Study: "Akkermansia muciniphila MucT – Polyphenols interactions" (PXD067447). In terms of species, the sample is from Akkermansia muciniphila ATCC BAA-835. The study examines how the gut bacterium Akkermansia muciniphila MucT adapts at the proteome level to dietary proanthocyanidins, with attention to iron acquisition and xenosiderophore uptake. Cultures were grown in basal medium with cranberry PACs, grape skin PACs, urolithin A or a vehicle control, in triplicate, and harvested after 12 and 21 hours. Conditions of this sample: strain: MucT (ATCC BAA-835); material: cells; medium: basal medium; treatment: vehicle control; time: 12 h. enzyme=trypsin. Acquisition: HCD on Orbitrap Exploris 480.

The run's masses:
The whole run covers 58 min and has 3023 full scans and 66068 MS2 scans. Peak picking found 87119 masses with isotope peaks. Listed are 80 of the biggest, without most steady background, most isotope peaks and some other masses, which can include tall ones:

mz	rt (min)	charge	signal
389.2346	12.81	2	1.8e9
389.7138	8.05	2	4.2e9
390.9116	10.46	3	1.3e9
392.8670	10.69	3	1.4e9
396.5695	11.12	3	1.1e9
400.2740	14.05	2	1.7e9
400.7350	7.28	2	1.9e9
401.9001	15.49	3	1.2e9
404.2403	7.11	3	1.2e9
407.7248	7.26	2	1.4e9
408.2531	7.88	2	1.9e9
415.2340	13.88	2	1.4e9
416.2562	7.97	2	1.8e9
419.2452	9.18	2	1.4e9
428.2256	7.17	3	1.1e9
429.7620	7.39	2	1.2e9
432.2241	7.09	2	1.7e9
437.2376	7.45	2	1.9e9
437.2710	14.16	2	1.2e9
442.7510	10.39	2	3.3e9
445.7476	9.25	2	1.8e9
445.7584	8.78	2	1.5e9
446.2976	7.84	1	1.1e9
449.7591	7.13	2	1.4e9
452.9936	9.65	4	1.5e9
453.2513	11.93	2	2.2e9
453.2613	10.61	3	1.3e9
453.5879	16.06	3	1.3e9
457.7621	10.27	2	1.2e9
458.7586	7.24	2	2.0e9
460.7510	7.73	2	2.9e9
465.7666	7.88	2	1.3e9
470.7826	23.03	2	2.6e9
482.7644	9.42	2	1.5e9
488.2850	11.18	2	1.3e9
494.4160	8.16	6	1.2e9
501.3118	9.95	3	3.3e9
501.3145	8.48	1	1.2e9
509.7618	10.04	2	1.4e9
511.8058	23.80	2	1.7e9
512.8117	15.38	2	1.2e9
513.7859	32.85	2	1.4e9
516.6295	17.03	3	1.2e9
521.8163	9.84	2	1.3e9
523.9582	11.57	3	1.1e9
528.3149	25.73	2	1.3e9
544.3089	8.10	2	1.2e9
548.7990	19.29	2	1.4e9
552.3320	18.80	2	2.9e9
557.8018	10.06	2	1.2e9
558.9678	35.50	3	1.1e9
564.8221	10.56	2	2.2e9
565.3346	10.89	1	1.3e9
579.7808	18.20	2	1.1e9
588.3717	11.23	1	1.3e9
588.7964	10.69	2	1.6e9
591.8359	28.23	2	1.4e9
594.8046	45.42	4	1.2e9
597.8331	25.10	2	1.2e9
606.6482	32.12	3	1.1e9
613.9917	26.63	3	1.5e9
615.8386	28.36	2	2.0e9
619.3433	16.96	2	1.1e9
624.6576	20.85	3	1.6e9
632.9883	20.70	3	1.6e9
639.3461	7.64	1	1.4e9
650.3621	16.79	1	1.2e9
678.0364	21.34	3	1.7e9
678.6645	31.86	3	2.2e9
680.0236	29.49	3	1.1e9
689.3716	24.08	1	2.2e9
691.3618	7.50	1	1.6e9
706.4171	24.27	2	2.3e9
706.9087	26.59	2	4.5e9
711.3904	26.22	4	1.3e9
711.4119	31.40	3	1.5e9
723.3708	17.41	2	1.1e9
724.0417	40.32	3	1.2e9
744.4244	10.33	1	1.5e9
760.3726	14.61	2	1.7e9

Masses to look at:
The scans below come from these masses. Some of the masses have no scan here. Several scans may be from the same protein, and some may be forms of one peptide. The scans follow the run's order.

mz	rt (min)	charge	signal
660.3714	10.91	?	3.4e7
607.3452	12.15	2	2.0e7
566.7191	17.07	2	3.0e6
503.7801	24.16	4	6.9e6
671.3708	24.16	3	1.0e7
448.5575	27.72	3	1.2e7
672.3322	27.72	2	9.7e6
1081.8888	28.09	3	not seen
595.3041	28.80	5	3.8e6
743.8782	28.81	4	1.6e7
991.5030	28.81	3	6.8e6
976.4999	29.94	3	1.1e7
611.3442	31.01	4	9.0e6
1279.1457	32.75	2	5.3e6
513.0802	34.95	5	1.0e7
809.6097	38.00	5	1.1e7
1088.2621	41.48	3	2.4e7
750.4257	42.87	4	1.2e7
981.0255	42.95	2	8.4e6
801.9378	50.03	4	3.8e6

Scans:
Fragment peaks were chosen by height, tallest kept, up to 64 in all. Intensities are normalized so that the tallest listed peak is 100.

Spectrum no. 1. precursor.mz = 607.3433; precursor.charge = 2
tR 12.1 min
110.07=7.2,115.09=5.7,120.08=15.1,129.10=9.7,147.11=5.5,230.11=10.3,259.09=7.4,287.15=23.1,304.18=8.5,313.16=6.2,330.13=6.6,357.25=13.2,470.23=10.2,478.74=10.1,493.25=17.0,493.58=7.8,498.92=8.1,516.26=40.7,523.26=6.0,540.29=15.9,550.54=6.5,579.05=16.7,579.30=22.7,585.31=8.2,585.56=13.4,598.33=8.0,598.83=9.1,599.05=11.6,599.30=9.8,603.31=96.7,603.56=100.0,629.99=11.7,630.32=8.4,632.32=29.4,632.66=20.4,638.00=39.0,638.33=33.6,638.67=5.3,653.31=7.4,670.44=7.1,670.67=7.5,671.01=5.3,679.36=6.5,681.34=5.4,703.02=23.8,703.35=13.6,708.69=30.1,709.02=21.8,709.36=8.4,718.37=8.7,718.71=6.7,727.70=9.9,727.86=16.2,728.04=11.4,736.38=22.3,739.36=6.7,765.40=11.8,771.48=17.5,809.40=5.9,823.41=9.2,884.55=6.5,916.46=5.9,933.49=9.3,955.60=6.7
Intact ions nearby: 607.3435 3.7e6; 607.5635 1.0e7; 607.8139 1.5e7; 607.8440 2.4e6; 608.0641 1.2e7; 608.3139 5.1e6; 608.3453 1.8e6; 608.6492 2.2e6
Sequence: EEALTNAKPLK, likely
Peak identities: 129.10 (y1-H2O) | 147.11 (y1) | 259.09 (b2) | 330.13 (b3) | 357.25 (y3) | 598.33 (precursor-H2O++) | 598.83 (precursor-NH3++) | 771.48 (y7) | 884.55 (y8) | 955.60 (y9)

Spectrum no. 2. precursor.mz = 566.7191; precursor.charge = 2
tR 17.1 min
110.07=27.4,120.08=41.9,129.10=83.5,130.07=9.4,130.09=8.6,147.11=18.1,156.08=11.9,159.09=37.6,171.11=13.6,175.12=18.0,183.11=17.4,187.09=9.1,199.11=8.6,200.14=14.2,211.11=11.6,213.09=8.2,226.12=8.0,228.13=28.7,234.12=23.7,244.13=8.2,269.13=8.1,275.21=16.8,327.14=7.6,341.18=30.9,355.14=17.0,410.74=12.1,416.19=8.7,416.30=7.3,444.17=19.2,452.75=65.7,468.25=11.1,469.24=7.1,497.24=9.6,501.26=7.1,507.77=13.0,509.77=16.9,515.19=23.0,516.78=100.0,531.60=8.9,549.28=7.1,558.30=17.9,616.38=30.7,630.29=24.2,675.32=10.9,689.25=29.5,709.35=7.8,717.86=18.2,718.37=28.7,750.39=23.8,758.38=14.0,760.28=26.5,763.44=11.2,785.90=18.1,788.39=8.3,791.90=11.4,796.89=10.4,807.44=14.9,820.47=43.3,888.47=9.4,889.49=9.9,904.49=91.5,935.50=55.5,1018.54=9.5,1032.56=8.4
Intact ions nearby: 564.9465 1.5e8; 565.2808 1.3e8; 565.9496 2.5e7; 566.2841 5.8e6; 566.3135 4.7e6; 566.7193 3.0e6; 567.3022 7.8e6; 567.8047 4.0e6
Sequence: no peptide assigned
Some peaks fit a peptide that may have been co-isolated: TPDGFAEKIR (2+), giving 175.12 (y1) | 199.11 (b2) | 416.30 (y3) | 616.38 (y5) | 763.44 (y6) | 820.47 (y7) | 935.50 (y8)

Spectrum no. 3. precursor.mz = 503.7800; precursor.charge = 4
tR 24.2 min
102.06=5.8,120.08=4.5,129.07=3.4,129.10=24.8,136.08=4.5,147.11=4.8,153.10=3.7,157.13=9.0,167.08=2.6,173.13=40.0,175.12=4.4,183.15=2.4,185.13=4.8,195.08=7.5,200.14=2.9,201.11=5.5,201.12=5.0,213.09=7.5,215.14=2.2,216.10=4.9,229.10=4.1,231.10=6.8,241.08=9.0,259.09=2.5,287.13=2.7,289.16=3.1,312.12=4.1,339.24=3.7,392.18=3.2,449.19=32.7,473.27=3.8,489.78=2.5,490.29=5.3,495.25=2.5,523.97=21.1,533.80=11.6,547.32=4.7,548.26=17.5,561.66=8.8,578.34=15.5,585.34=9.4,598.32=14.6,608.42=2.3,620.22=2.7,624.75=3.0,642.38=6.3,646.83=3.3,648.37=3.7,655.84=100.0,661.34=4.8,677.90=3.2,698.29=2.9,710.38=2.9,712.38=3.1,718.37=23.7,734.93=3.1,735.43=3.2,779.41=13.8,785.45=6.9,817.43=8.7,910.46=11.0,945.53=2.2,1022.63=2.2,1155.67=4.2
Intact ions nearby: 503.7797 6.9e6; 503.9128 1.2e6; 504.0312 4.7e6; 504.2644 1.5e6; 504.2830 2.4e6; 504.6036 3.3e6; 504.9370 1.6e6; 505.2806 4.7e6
Sequence: EEALTNAKPLKVGLVGCGGR, confident
Peak identities: 102.06 (a1) | 175.12 (y1) | 231.10 (a2) | 241.08 (b2-H2O) | 259.09 (b2) | 287.13 (internal-TNA) | 289.16 (y3) | 312.12 (b3-H2O) | 339.24 (internal-KPL) | 449.19 (y5) | 473.27 (y10++) | 490.29 (y15+++) | 523.97 (y16+++) | 548.26 (y6) | 561.66 (y17+++) | 578.34 (y12++) | 585.34 (y18+++) | 642.38 (y13++) | 661.34 (y7) | 677.90 (y14++) | 718.37 (y8) | 734.93 (y15++) | 735.43 (y15++ M+1) | 785.45 (y16++) | 817.43 (y9) | 945.53 (y10) | 1155.67 (y12)

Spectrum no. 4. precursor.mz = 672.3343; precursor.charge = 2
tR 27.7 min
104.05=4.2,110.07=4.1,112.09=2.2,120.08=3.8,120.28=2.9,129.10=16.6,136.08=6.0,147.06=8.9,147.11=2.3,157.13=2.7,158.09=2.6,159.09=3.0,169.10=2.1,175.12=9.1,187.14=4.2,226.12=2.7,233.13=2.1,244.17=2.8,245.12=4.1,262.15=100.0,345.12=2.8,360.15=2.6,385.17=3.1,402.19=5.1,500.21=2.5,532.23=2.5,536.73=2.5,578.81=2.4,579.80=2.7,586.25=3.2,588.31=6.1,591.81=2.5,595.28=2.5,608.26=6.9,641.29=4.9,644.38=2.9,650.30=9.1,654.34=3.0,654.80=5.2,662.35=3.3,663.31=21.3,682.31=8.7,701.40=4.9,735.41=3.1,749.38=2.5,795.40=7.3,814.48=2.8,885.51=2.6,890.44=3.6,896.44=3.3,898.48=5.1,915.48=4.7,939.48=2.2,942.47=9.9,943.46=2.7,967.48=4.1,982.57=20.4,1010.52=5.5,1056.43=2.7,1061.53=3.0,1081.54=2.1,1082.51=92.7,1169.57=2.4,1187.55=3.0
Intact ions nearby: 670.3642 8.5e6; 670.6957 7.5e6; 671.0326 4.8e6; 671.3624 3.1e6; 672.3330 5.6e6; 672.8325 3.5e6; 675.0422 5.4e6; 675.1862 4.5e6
Sequence: MNRFLSFADSR, confident
Peak identities: 104.05 (M immonium) | 112.09 (R-NH3 immonium) | 120.08 (F immonium) | 158.09 (y1-NH3) | 175.12 (y1) | 245.12 (y2-NH3) | 262.15 (y2) | 360.15 (y3-NH3) | 385.17 (b3-NH3) | 402.19 (b3) | 595.28 (y5) | 662.35 (b5) | 682.31 (y6) | 749.38 (b6) | 795.40 (y7) | 896.44 (b7) | 942.47 (y8) | 967.48 (b8) | 1081.54 (y9-NH3) | 1082.51 (b9)

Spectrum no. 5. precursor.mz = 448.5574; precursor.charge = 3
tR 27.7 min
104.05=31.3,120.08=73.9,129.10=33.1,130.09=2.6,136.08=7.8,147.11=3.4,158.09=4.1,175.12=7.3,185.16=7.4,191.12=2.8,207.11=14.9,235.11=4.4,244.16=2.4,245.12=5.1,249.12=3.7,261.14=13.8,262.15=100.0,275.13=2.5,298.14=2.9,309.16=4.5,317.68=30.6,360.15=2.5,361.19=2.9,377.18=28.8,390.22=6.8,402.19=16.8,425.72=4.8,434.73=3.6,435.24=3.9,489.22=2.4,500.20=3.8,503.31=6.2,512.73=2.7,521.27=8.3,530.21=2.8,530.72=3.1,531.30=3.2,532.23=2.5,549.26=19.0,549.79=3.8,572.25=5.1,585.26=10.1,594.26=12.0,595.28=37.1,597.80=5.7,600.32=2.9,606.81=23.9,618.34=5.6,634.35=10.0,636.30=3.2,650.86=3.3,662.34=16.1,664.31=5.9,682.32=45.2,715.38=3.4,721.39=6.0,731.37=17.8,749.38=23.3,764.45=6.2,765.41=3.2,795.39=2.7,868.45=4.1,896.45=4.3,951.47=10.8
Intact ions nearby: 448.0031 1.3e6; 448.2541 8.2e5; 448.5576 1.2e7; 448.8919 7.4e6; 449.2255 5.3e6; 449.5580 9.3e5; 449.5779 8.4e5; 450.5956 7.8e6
Same neutral mass as scan 4, in a different charge state and at about the same time. The peaks in common include that scan's b5, b6, b7, y1, y2, y5, y6 and y7.
Sequence: MNRFLSFADSR, confident
Peak identities: 104.05 (M immonium) | 120.08 (F immonium) | 158.09 (y1-NH3) | 175.12 (y1) | 207.11 (internal-SF-CO) | 235.11 (internal-SF) | 245.12 (y2-NH3) | 262.15 (y2) | 275.13 (b4++) | 298.14 (y5++) | 360.15 (y3-NH3) | 377.18 (y3) | 402.19 (b3) | 521.27 (a4) | 531.30 (internal-NRFL) | 532.23 (b4-NH3) | 549.26 (b4) | 549.79 (y9++) | 595.28 (y5) | 597.80 (y10-H2O++) | 606.81 (y10++) | 634.35 (a5) | 662.34 (b5) | 664.31 (y6-H2O) | 682.32 (y6) | 731.37 (b6-H2O) | 749.38 (b6) | 795.39 (y7) | 868.45 (a7) | 896.45 (b7)

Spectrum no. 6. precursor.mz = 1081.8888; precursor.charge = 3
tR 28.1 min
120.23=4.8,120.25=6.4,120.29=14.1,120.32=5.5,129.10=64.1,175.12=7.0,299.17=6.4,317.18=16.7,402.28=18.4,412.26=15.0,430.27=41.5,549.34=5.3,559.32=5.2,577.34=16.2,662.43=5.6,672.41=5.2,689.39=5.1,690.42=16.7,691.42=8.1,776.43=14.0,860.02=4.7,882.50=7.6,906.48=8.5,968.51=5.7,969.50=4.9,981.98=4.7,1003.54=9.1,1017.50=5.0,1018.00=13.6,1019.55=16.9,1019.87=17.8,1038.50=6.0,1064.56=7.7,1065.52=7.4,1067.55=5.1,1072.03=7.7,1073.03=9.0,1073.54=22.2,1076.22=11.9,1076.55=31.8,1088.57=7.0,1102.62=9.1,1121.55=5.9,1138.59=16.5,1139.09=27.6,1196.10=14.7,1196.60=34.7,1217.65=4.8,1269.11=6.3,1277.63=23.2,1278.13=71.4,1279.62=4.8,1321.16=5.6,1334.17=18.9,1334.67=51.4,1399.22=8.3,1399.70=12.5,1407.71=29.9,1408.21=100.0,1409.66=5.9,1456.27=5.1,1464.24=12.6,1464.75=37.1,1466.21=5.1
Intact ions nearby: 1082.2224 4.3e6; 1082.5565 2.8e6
Sequence: STKIFLYDTTLRDGAQSEDVNLSATDKVR, probable
Peak identities: 175.12 (y1) | 299.17 (b3-H2O) | 317.18 (b3) | 402.28 (y3) | 412.26 (b4-H2O) | 430.27 (b4) | 559.32 (b5-H2O) | 577.34 (b5) | 672.41 (b6-H2O) | 689.39 (y6) | 690.42 (b6) | 776.43 (y7) | 968.51 (b8) | 1003.54 (y9) | 1076.22 (precursor-NH3+++) | 1076.55 (precursor-NH3+++ M+1) | 1102.62 (y10) | 1138.59 (y21++) | 1139.09 (y21++ M+1) | 1196.10 (y22++) | 1196.60 (y22++ M+1) | 1217.65 (y11) | 1269.11 (b23-H2O++) | 1277.63 (y23++) | 1278.13 (b23++) | 1334.17 (y24++) | 1334.67 (y24++ M+1) | 1407.71 (y25++) | 1464.24 (y26++) | 1464.75 (y26++ M+1)

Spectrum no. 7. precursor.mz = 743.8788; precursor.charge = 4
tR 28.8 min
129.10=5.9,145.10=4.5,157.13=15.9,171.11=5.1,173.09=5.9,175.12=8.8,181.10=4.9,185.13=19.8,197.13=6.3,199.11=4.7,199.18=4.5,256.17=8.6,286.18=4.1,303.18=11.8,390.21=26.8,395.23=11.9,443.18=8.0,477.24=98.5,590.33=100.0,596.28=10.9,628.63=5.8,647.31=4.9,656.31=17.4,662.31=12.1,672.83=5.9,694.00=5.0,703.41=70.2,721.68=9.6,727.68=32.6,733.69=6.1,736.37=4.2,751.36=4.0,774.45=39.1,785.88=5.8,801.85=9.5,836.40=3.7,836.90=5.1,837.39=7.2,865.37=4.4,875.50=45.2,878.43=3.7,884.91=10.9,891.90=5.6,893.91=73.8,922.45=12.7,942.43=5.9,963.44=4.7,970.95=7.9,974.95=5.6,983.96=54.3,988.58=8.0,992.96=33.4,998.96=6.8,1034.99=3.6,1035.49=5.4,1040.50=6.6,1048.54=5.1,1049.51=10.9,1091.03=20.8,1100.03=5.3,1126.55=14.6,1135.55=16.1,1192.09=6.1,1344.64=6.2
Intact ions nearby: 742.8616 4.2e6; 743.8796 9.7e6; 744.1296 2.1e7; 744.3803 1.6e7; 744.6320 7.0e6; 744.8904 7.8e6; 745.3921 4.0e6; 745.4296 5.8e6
Sequence: LAAFGSTHHPSHTPETDPTLTALISSGAR, confident
Peak identities: 145.10 (internal-TA-CO) | 157.13 (a2) | 171.11 (internal-TP-CO) | 173.09 (internal-TA) | 175.12 (y1) | 181.10 (internal-TP-H2O) | 185.13 (b2) | 199.11 (internal-TP) | 256.17 (b3) | 303.18 (y3) | 390.21 (y4) | 443.18 (internal-PETD) | 477.24 (y5) | 590.33 (y6) | 596.28 (b17+++) | 628.63 (b18+++) | 662.31 (b19+++) | 672.83 (b13++) | 703.41 (y7) | 733.69 (b21+++) | 774.45 (y8) | 785.88 (b15++) | 836.40 (b16++) | 836.90 (b16++ M+1) | 875.50 (y9) | 884.91 (b17-H2O++) | 893.91 (b17++) | 922.45 (b9) | 942.43 (b18++) | 983.96 (b19-H2O++) | 988.58 (y10) | 992.96 (b19++) | 1040.50 (b20-H2O++) | 1049.51 (b20++) | 1091.03 (b21-H2O++) | 1100.03 (b21++) | 1126.55 (b22-H2O++) | 1135.55 (b22++) | 1192.09 (b23++) | 1344.64 (b13)

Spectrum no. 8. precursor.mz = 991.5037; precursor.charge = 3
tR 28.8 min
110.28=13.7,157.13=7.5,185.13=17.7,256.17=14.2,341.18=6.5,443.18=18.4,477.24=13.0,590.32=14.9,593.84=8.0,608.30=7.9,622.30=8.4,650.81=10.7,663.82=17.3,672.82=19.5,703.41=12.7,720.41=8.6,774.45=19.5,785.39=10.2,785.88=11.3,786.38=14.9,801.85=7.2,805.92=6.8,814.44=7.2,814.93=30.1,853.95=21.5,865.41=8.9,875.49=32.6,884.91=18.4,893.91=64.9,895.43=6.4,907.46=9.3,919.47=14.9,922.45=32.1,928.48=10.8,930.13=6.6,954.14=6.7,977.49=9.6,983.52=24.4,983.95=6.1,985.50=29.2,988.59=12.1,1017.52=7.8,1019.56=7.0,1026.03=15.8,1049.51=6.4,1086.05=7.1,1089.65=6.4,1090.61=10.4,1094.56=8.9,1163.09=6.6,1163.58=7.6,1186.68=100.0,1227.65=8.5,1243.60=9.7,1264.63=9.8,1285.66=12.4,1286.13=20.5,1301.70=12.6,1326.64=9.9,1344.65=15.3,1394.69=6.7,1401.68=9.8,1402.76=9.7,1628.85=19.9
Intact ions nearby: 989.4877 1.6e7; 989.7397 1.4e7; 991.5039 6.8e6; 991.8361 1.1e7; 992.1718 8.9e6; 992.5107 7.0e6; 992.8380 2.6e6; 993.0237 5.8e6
Same neutral mass as scan 7, in a different charge state and at about the same time. Shared peaks include scan 7's b17++, b20++, y5, y6, y7, y8, y9 and y10.
Sequence: LAAFGSTHHPSHTPETDPTLTALISSGAR, confident
Peak identities: 157.13 (a2) | 185.13 (b2) | 256.17 (b3) | 443.18 (internal-PETD) | 477.24 (y5) | 590.32 (y6) | 593.84 (y12++) | 622.30 (b12++) | 663.82 (b13-H2O++) | 672.82 (b13++) | 703.41 (y7) | 774.45 (y8) | 785.39 (b8) | 785.88 (b15++) | 786.38 (b15++ M+1) | 805.92 (y16-H2O++) | 814.93 (y16++) | 875.49 (y9) | 884.91 (b17-H2O++) | 893.91 (b17++) | 922.45 (b9) | 930.13 (y27+++) | 977.49 (y19++) | 983.95 (b19-H2O++) | 985.50 (precursor-H2O+++) | 988.59 (y10) | 1017.52 (y20-NH3++) | 1026.03 (y20++) | 1049.51 (b20++) | 1086.05 (y21-NH3++) | 1094.56 (y21++) | 1163.09 (y22++) | 1186.68 (y12) | 1243.60 (b12) | 1301.70 (y13) | 1326.64 (b13-H2O) | 1344.65 (b13) | 1394.69 (y27++) | 1402.76 (y14) | 1628.85 (y16)

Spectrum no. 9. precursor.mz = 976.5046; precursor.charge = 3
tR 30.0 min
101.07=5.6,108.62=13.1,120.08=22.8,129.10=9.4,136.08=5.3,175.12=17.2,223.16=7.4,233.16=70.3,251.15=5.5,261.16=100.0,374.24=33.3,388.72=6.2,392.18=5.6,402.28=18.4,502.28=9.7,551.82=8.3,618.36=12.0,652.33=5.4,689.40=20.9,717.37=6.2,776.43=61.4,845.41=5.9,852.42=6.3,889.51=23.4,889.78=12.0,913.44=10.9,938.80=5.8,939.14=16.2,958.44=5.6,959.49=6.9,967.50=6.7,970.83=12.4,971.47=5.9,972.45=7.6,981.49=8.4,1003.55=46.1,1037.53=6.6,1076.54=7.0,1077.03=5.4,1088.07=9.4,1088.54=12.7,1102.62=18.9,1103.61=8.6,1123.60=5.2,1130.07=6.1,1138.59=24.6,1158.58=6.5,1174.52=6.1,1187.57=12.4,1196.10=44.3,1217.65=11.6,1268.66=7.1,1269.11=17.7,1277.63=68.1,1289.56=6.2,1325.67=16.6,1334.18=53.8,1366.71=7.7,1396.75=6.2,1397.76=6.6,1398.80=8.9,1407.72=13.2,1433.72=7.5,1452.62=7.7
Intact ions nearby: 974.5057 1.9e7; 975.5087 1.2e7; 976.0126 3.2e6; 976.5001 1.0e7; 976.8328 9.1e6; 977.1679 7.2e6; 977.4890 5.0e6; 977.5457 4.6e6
Compared with scan 6, the neutral mass is about 316.15 Da lighter. Shared peaks include scan 6's y9, y10, y11, y21++, y22++, y23++, y24++ and y25++.
Sequence: IFLYDTTLRDGAQSEDVNLSATDKVR, probable
Peak identities: 101.07 (Q immonium) | 120.08 (F immonium) | 136.08 (Y immonium) | 175.12 (y1) | 233.16 (a2) | 261.16 (b2) | 374.24 (b3) | 388.72 (y7++) | 392.18 (internal-LYD) | 402.28 (y3) | 502.28 (y9++) | 551.82 (y10++) | 618.36 (y5) | 652.33 (b5) | 689.40 (y6) | 717.37 (y13++) | 776.43 (y7) | 845.41 (y16++) | 889.51 (y8) | 889.78 (y24+++) | 913.44 (b16++) | 967.50 (b8) | 970.83 (precursor-NH3+++) | 1003.55 (y9) | 1037.53 (y19++) | 1076.54 (b19++) | 1088.07 (y20++) | 1102.62 (y10) | 1123.60 (b9) | 1130.07 (y21-NH3++) | 1138.59 (y21++) | 1187.57 (y22-NH3++) | 1196.10 (y22++) | 1217.65 (y11) | 1269.11 (y23-NH3++) | 1277.63 (y23++) | 1325.67 (y24-NH3++) | 1334.18 (y24++) | 1366.71 (b12) | 1407.72 (y25++) | 1433.72 (y13)

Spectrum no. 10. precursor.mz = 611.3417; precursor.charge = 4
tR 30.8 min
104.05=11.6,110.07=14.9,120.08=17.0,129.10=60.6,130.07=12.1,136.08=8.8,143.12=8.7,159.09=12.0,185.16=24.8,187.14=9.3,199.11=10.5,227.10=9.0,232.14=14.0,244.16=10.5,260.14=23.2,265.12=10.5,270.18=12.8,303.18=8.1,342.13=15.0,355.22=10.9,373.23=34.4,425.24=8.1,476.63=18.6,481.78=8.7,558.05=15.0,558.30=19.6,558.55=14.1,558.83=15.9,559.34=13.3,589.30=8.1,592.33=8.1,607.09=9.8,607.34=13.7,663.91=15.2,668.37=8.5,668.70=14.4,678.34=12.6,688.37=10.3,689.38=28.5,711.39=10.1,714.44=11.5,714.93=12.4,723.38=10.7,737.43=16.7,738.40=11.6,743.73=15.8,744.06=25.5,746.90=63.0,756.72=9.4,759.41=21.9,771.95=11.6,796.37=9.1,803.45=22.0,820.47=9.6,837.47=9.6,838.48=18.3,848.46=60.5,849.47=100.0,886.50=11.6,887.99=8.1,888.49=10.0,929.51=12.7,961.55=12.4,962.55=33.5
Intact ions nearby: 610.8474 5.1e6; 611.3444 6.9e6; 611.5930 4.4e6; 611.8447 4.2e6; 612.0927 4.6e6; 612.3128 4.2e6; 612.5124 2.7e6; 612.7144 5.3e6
Sequence: LVPEDLTMDTPLPPARIPRPGR with an M+1 precursor, probable
Peak identities: 104.05 (M immonium) | 185.16 (a2) | 232.14 (y2) | 476.63 (y13+++) | 558.05 (y20++++) | 558.30 (y20++++ M+1) | 558.55 (y20++++ M+2) | 592.33 (y16+++) | 663.91 (y12++) | 668.37 (y18+++) | 668.70 (y18+++ M+1) | 711.39 (y19+++) | 714.44 (y13++) | 714.93 (y13++ M+1) | 743.73 (y20+++) | 744.06 (y20+++ M+1) | 771.95 (y14++) | 837.47 (y15++) | 887.99 (y16++) | 888.49 (y16++ M+1)

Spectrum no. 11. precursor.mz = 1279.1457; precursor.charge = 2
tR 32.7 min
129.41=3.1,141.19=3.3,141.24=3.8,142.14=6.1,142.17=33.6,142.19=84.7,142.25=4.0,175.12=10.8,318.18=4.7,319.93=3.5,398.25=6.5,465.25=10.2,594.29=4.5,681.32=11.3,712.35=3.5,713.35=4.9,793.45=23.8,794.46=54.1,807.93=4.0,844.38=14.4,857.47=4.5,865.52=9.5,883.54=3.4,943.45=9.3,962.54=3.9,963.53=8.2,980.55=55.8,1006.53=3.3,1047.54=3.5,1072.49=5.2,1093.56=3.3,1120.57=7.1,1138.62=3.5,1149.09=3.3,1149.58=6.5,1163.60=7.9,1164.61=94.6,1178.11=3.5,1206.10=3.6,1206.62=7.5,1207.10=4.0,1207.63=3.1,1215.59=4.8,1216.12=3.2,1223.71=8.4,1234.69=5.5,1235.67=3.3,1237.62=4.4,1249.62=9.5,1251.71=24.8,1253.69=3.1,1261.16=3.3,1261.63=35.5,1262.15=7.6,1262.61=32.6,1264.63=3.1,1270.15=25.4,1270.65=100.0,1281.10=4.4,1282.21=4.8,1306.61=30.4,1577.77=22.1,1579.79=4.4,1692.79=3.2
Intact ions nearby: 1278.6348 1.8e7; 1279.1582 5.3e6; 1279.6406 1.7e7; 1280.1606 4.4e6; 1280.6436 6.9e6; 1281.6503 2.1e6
Sequence: no reliable match

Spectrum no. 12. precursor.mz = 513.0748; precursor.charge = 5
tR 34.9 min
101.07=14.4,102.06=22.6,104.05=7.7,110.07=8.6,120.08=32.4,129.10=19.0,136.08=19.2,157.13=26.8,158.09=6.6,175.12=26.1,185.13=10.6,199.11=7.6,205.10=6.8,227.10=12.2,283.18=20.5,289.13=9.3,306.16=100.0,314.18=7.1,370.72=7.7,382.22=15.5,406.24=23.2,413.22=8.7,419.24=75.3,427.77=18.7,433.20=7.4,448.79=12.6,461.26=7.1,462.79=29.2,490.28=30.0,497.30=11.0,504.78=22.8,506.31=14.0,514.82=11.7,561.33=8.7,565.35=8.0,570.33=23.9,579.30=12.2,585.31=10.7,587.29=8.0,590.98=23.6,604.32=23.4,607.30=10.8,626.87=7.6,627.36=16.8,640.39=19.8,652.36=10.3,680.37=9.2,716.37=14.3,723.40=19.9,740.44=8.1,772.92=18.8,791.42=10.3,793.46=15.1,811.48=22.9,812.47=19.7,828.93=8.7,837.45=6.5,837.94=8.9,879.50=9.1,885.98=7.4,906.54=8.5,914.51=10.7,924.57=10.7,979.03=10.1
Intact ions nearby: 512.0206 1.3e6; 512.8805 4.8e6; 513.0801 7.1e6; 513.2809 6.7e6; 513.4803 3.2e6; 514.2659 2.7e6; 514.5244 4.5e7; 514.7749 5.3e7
Sequence: ALTRWYPELEQMHLIDYKVR, confident
Peak identities: 101.07 (Q immonium) | 102.06 (E immonium) | 104.05 (M immonium) | 110.07 (H immonium) | 136.08 (Y immonium) | 157.13 (a2) | 158.09 (y1-NH3) | 175.12 (y1) | 185.13 (b2) | 283.18 (y4++) | 565.35 (y4) | 590.98 (y14+++) | 607.30 (internal-TRWY) | 680.37 (y5) | 716.37 (y11++) | 772.92 (y12++) | 791.42 (b6) | 793.46 (y6) | 906.54 (y7)
Likely interfering peptide: KRNLDLALSQIQKDFGENAIMR (5+), giving 306.16 (y2) | 419.24 (y3) | 490.28 (y4) | 604.32 (y5) | 740.44 (b6) | 811.48 (b7) | 924.57 (b8)

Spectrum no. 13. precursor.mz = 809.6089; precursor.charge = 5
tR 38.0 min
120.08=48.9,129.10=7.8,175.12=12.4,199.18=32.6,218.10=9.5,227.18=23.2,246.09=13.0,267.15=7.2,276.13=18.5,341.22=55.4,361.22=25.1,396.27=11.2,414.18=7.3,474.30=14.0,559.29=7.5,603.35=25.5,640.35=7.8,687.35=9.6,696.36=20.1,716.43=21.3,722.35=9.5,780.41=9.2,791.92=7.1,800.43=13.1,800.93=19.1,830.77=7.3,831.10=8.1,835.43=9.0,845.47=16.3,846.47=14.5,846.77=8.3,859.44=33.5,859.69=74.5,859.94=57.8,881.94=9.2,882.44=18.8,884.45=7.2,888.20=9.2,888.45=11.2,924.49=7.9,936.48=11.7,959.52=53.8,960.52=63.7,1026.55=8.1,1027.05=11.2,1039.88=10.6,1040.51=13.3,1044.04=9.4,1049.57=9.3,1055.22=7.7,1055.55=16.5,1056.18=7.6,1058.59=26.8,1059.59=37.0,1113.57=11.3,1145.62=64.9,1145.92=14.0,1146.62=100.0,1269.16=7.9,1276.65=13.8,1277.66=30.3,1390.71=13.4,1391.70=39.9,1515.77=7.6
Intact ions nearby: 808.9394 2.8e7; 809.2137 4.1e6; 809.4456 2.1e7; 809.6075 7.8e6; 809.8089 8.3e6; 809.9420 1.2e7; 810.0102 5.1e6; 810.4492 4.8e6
Sequence: not identified
Some peaks fit a peptide that may have been co-isolated: LLNMSVNEIELSVR (2+), giving 175.12 (y1) | 227.18 (b2) | 341.22 (b3) | 361.22 (y3) | 474.30 (y4) | 559.29 (b5) | 603.35 (y5) | 716.43 (y6) | 845.47 (y7) | 959.52 (y8) | 1058.59 (y9) | 1145.62 (y10) | 1276.65 (y11) | 1390.71 (y12)

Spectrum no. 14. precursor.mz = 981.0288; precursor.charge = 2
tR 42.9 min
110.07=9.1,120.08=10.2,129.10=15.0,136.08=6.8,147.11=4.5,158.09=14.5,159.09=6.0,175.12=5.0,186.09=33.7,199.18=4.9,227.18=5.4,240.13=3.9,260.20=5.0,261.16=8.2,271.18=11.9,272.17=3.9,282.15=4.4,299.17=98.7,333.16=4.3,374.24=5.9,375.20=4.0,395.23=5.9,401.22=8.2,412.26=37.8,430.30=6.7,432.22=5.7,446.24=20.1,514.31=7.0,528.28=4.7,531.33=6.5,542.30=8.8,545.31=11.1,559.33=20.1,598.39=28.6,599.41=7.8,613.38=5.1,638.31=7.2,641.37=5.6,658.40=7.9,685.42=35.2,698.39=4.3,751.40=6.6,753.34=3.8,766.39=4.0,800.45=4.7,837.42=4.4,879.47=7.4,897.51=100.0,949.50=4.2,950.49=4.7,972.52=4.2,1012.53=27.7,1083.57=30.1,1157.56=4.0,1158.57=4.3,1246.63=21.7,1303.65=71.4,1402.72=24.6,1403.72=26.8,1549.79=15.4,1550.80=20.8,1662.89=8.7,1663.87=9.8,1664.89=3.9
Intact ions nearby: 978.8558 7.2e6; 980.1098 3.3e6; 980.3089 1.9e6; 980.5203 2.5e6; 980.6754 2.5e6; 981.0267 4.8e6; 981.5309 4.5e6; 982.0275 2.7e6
Sequence: NAILFVGYADPDSPAGLLK, confident
Peak identities: 120.08 (F immonium) | 129.10 (y1-H2O) | 136.08 (Y immonium) | 147.11 (y1) | 158.09 (a2) | 186.09 (b2) | 199.18 (internal-IL-CO) | 227.18 (internal-IL) | 260.20 (y2) | 261.16 (internal-LF) | 271.18 (a3) | 282.15 (b3-NH3) | 299.17 (b3) | 374.24 (internal-ILF) | 395.23 (b4-NH3) | 412.26 (b4) | 430.30 (y4) | 542.30 (b5-NH3) | 559.33 (b5) | 598.39 (y6) | 641.37 (b6-NH3) | 658.40 (b6) | 685.42 (y7) | 698.39 (b7-NH3) | 800.45 (y8) | 879.47 (y17-H2O++) | 897.51 (y9) | 1012.53 (y10) | 1083.57 (y11) | 1246.63 (y12) | 1303.65 (y13) | 1402.72 (y14) | 1403.72 (y14 M+1) | 1549.79 (y15) | 1550.80 (y15 M+1) | 1662.89 (y16)

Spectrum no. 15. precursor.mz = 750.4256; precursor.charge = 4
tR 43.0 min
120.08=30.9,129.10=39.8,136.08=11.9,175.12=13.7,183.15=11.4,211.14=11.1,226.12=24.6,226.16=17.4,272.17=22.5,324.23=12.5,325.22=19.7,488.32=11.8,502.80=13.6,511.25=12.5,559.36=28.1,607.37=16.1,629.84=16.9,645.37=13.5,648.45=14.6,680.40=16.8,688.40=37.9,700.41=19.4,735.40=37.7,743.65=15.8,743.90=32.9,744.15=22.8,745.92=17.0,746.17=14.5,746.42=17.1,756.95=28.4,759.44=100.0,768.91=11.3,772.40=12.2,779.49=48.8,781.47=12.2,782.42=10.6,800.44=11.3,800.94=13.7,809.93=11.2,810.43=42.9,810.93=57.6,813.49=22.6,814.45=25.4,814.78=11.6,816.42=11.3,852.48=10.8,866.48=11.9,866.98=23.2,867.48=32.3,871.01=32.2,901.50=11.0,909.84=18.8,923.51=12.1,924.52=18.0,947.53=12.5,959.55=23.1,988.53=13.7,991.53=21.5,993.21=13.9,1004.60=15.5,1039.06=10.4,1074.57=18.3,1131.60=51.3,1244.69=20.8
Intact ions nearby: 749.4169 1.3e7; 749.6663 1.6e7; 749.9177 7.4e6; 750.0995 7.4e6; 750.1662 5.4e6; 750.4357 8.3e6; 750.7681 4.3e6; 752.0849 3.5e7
Sequence: unknown
Some peaks fit a peptide that may have been co-isolated: PKVPILMPQLGDSIAEATVLR (3+), giving 175.12 (y1) | 226.16 (b2) | 325.22 (b3) | 488.32 (y4) | 559.36 (y5) | 648.45 (b6) | 688.40 (y6) | 759.44 (y7) | 779.49 (b7) | 959.55 (y9) | 1004.60 (b9) | 1131.60 (y11) | 1244.69 (y12)

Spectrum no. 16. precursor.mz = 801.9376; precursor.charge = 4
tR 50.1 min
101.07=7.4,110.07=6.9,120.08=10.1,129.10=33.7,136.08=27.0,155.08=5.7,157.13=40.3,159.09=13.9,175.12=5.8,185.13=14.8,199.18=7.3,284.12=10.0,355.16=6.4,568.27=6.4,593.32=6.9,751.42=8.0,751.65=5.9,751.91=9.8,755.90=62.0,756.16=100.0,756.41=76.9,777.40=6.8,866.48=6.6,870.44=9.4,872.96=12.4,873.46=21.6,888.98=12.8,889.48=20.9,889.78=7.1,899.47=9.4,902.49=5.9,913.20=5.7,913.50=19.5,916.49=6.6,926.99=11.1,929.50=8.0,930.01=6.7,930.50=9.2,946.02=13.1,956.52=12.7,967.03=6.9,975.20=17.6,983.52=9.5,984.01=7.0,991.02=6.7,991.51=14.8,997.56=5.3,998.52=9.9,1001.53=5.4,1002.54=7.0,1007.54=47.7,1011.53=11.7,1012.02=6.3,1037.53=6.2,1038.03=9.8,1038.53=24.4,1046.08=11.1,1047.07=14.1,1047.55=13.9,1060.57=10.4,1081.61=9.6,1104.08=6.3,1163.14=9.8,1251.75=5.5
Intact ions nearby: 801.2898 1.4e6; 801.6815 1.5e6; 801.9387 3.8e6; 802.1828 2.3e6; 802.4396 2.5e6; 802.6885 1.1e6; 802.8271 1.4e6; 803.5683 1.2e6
Sequence: LLQTDIDVVLLCTPPAFRPEHLAAAVDASK with an M+1 precursor, possible
Peak identities: 101.07 (Q immonium) | 110.07 (H immonium) | 120.08 (F immonium) | 129.10 (y1-H2O) | 199.18 (a2) | 756.41 (y14++) | 888.98 (y17++) | 889.48 (y17++ M+1) | 930.50 (y18-H2O++) | 997.56 (b9) | 1038.53 (y20-H2O++) | 1047.07 (b19++) | 1047.55 (y20++) | 1104.08 (y21++)

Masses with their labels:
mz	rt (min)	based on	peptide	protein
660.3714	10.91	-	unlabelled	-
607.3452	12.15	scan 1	EEALTNAKPLK (uncertain)	Oxidoreductase domain protein (B2URF6), if the peptide is right
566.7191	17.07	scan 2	unlabelled	-
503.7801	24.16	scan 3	EEALTNAKPLKVGLVGCGGR	Oxidoreductase domain protein (B2URF6)
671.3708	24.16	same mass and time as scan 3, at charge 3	EEALTNAKPLKVGLVGCGGR	Oxidoreductase domain protein (B2URF6)
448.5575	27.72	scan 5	MNRFLSFADSR	Uncharacterized protein (B2UQ59)
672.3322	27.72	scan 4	MNRFLSFADSR	Uncharacterized protein (B2UQ59)
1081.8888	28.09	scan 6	STKIFLYDTTLRDGAQSEDVNLSATDKVR	Citramalate synthase (B2UP78)
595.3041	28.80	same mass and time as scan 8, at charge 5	LAAFGSTHHPSHTPETDPTLTALISSGAR	Citramalate synthase (B2UP78)
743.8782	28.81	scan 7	LAAFGSTHHPSHTPETDPTLTALISSGAR	Citramalate synthase (B2UP78)
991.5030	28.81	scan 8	LAAFGSTHHPSHTPETDPTLTALISSGAR	Citramalate synthase (B2UP78)
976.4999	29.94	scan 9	IFLYDTTLRDGAQSEDVNLSATDKVR	Citramalate synthase (B2UP78)
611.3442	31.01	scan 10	LVPEDLTMDTPLPPARIPRPGR with an M+1 precursor	Oxidoreductase domain protein (B2URF6)
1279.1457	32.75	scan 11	unlabelled	-
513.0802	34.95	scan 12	ALTRWYPELEQMHLIDYKVR	Citramalate synthase (B2UP78)
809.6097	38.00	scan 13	unlabelled	-
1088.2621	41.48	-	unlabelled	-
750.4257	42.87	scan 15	unlabelled	-
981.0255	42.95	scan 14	NAILFVGYADPDSPAGLLK	Beta-lactamase domain protein (B2UN86)
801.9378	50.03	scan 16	LLQTDIDVVLLCTPPAFRPEHLAAAVDASK with an M+1 precursor (uncertain)	Oxidoreductase domain protein (B2URF6), if the peptide is right

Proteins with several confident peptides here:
- Scans 3 and 10: 2 peptides of Oxidoreductase domain protein (Amuc_1216, B2URF6). These scans cover residues 31-50 and 402-423 of its 425 residues. Scans 1 and 16 may belong here too.
- Scans 6, 7, 8, 9 and 12: 4 peptides of Citramalate synthase (Amuc_2039, B2UP78). These scans cover residues 2-30, 71-99 and 453-472 of its 544 residues.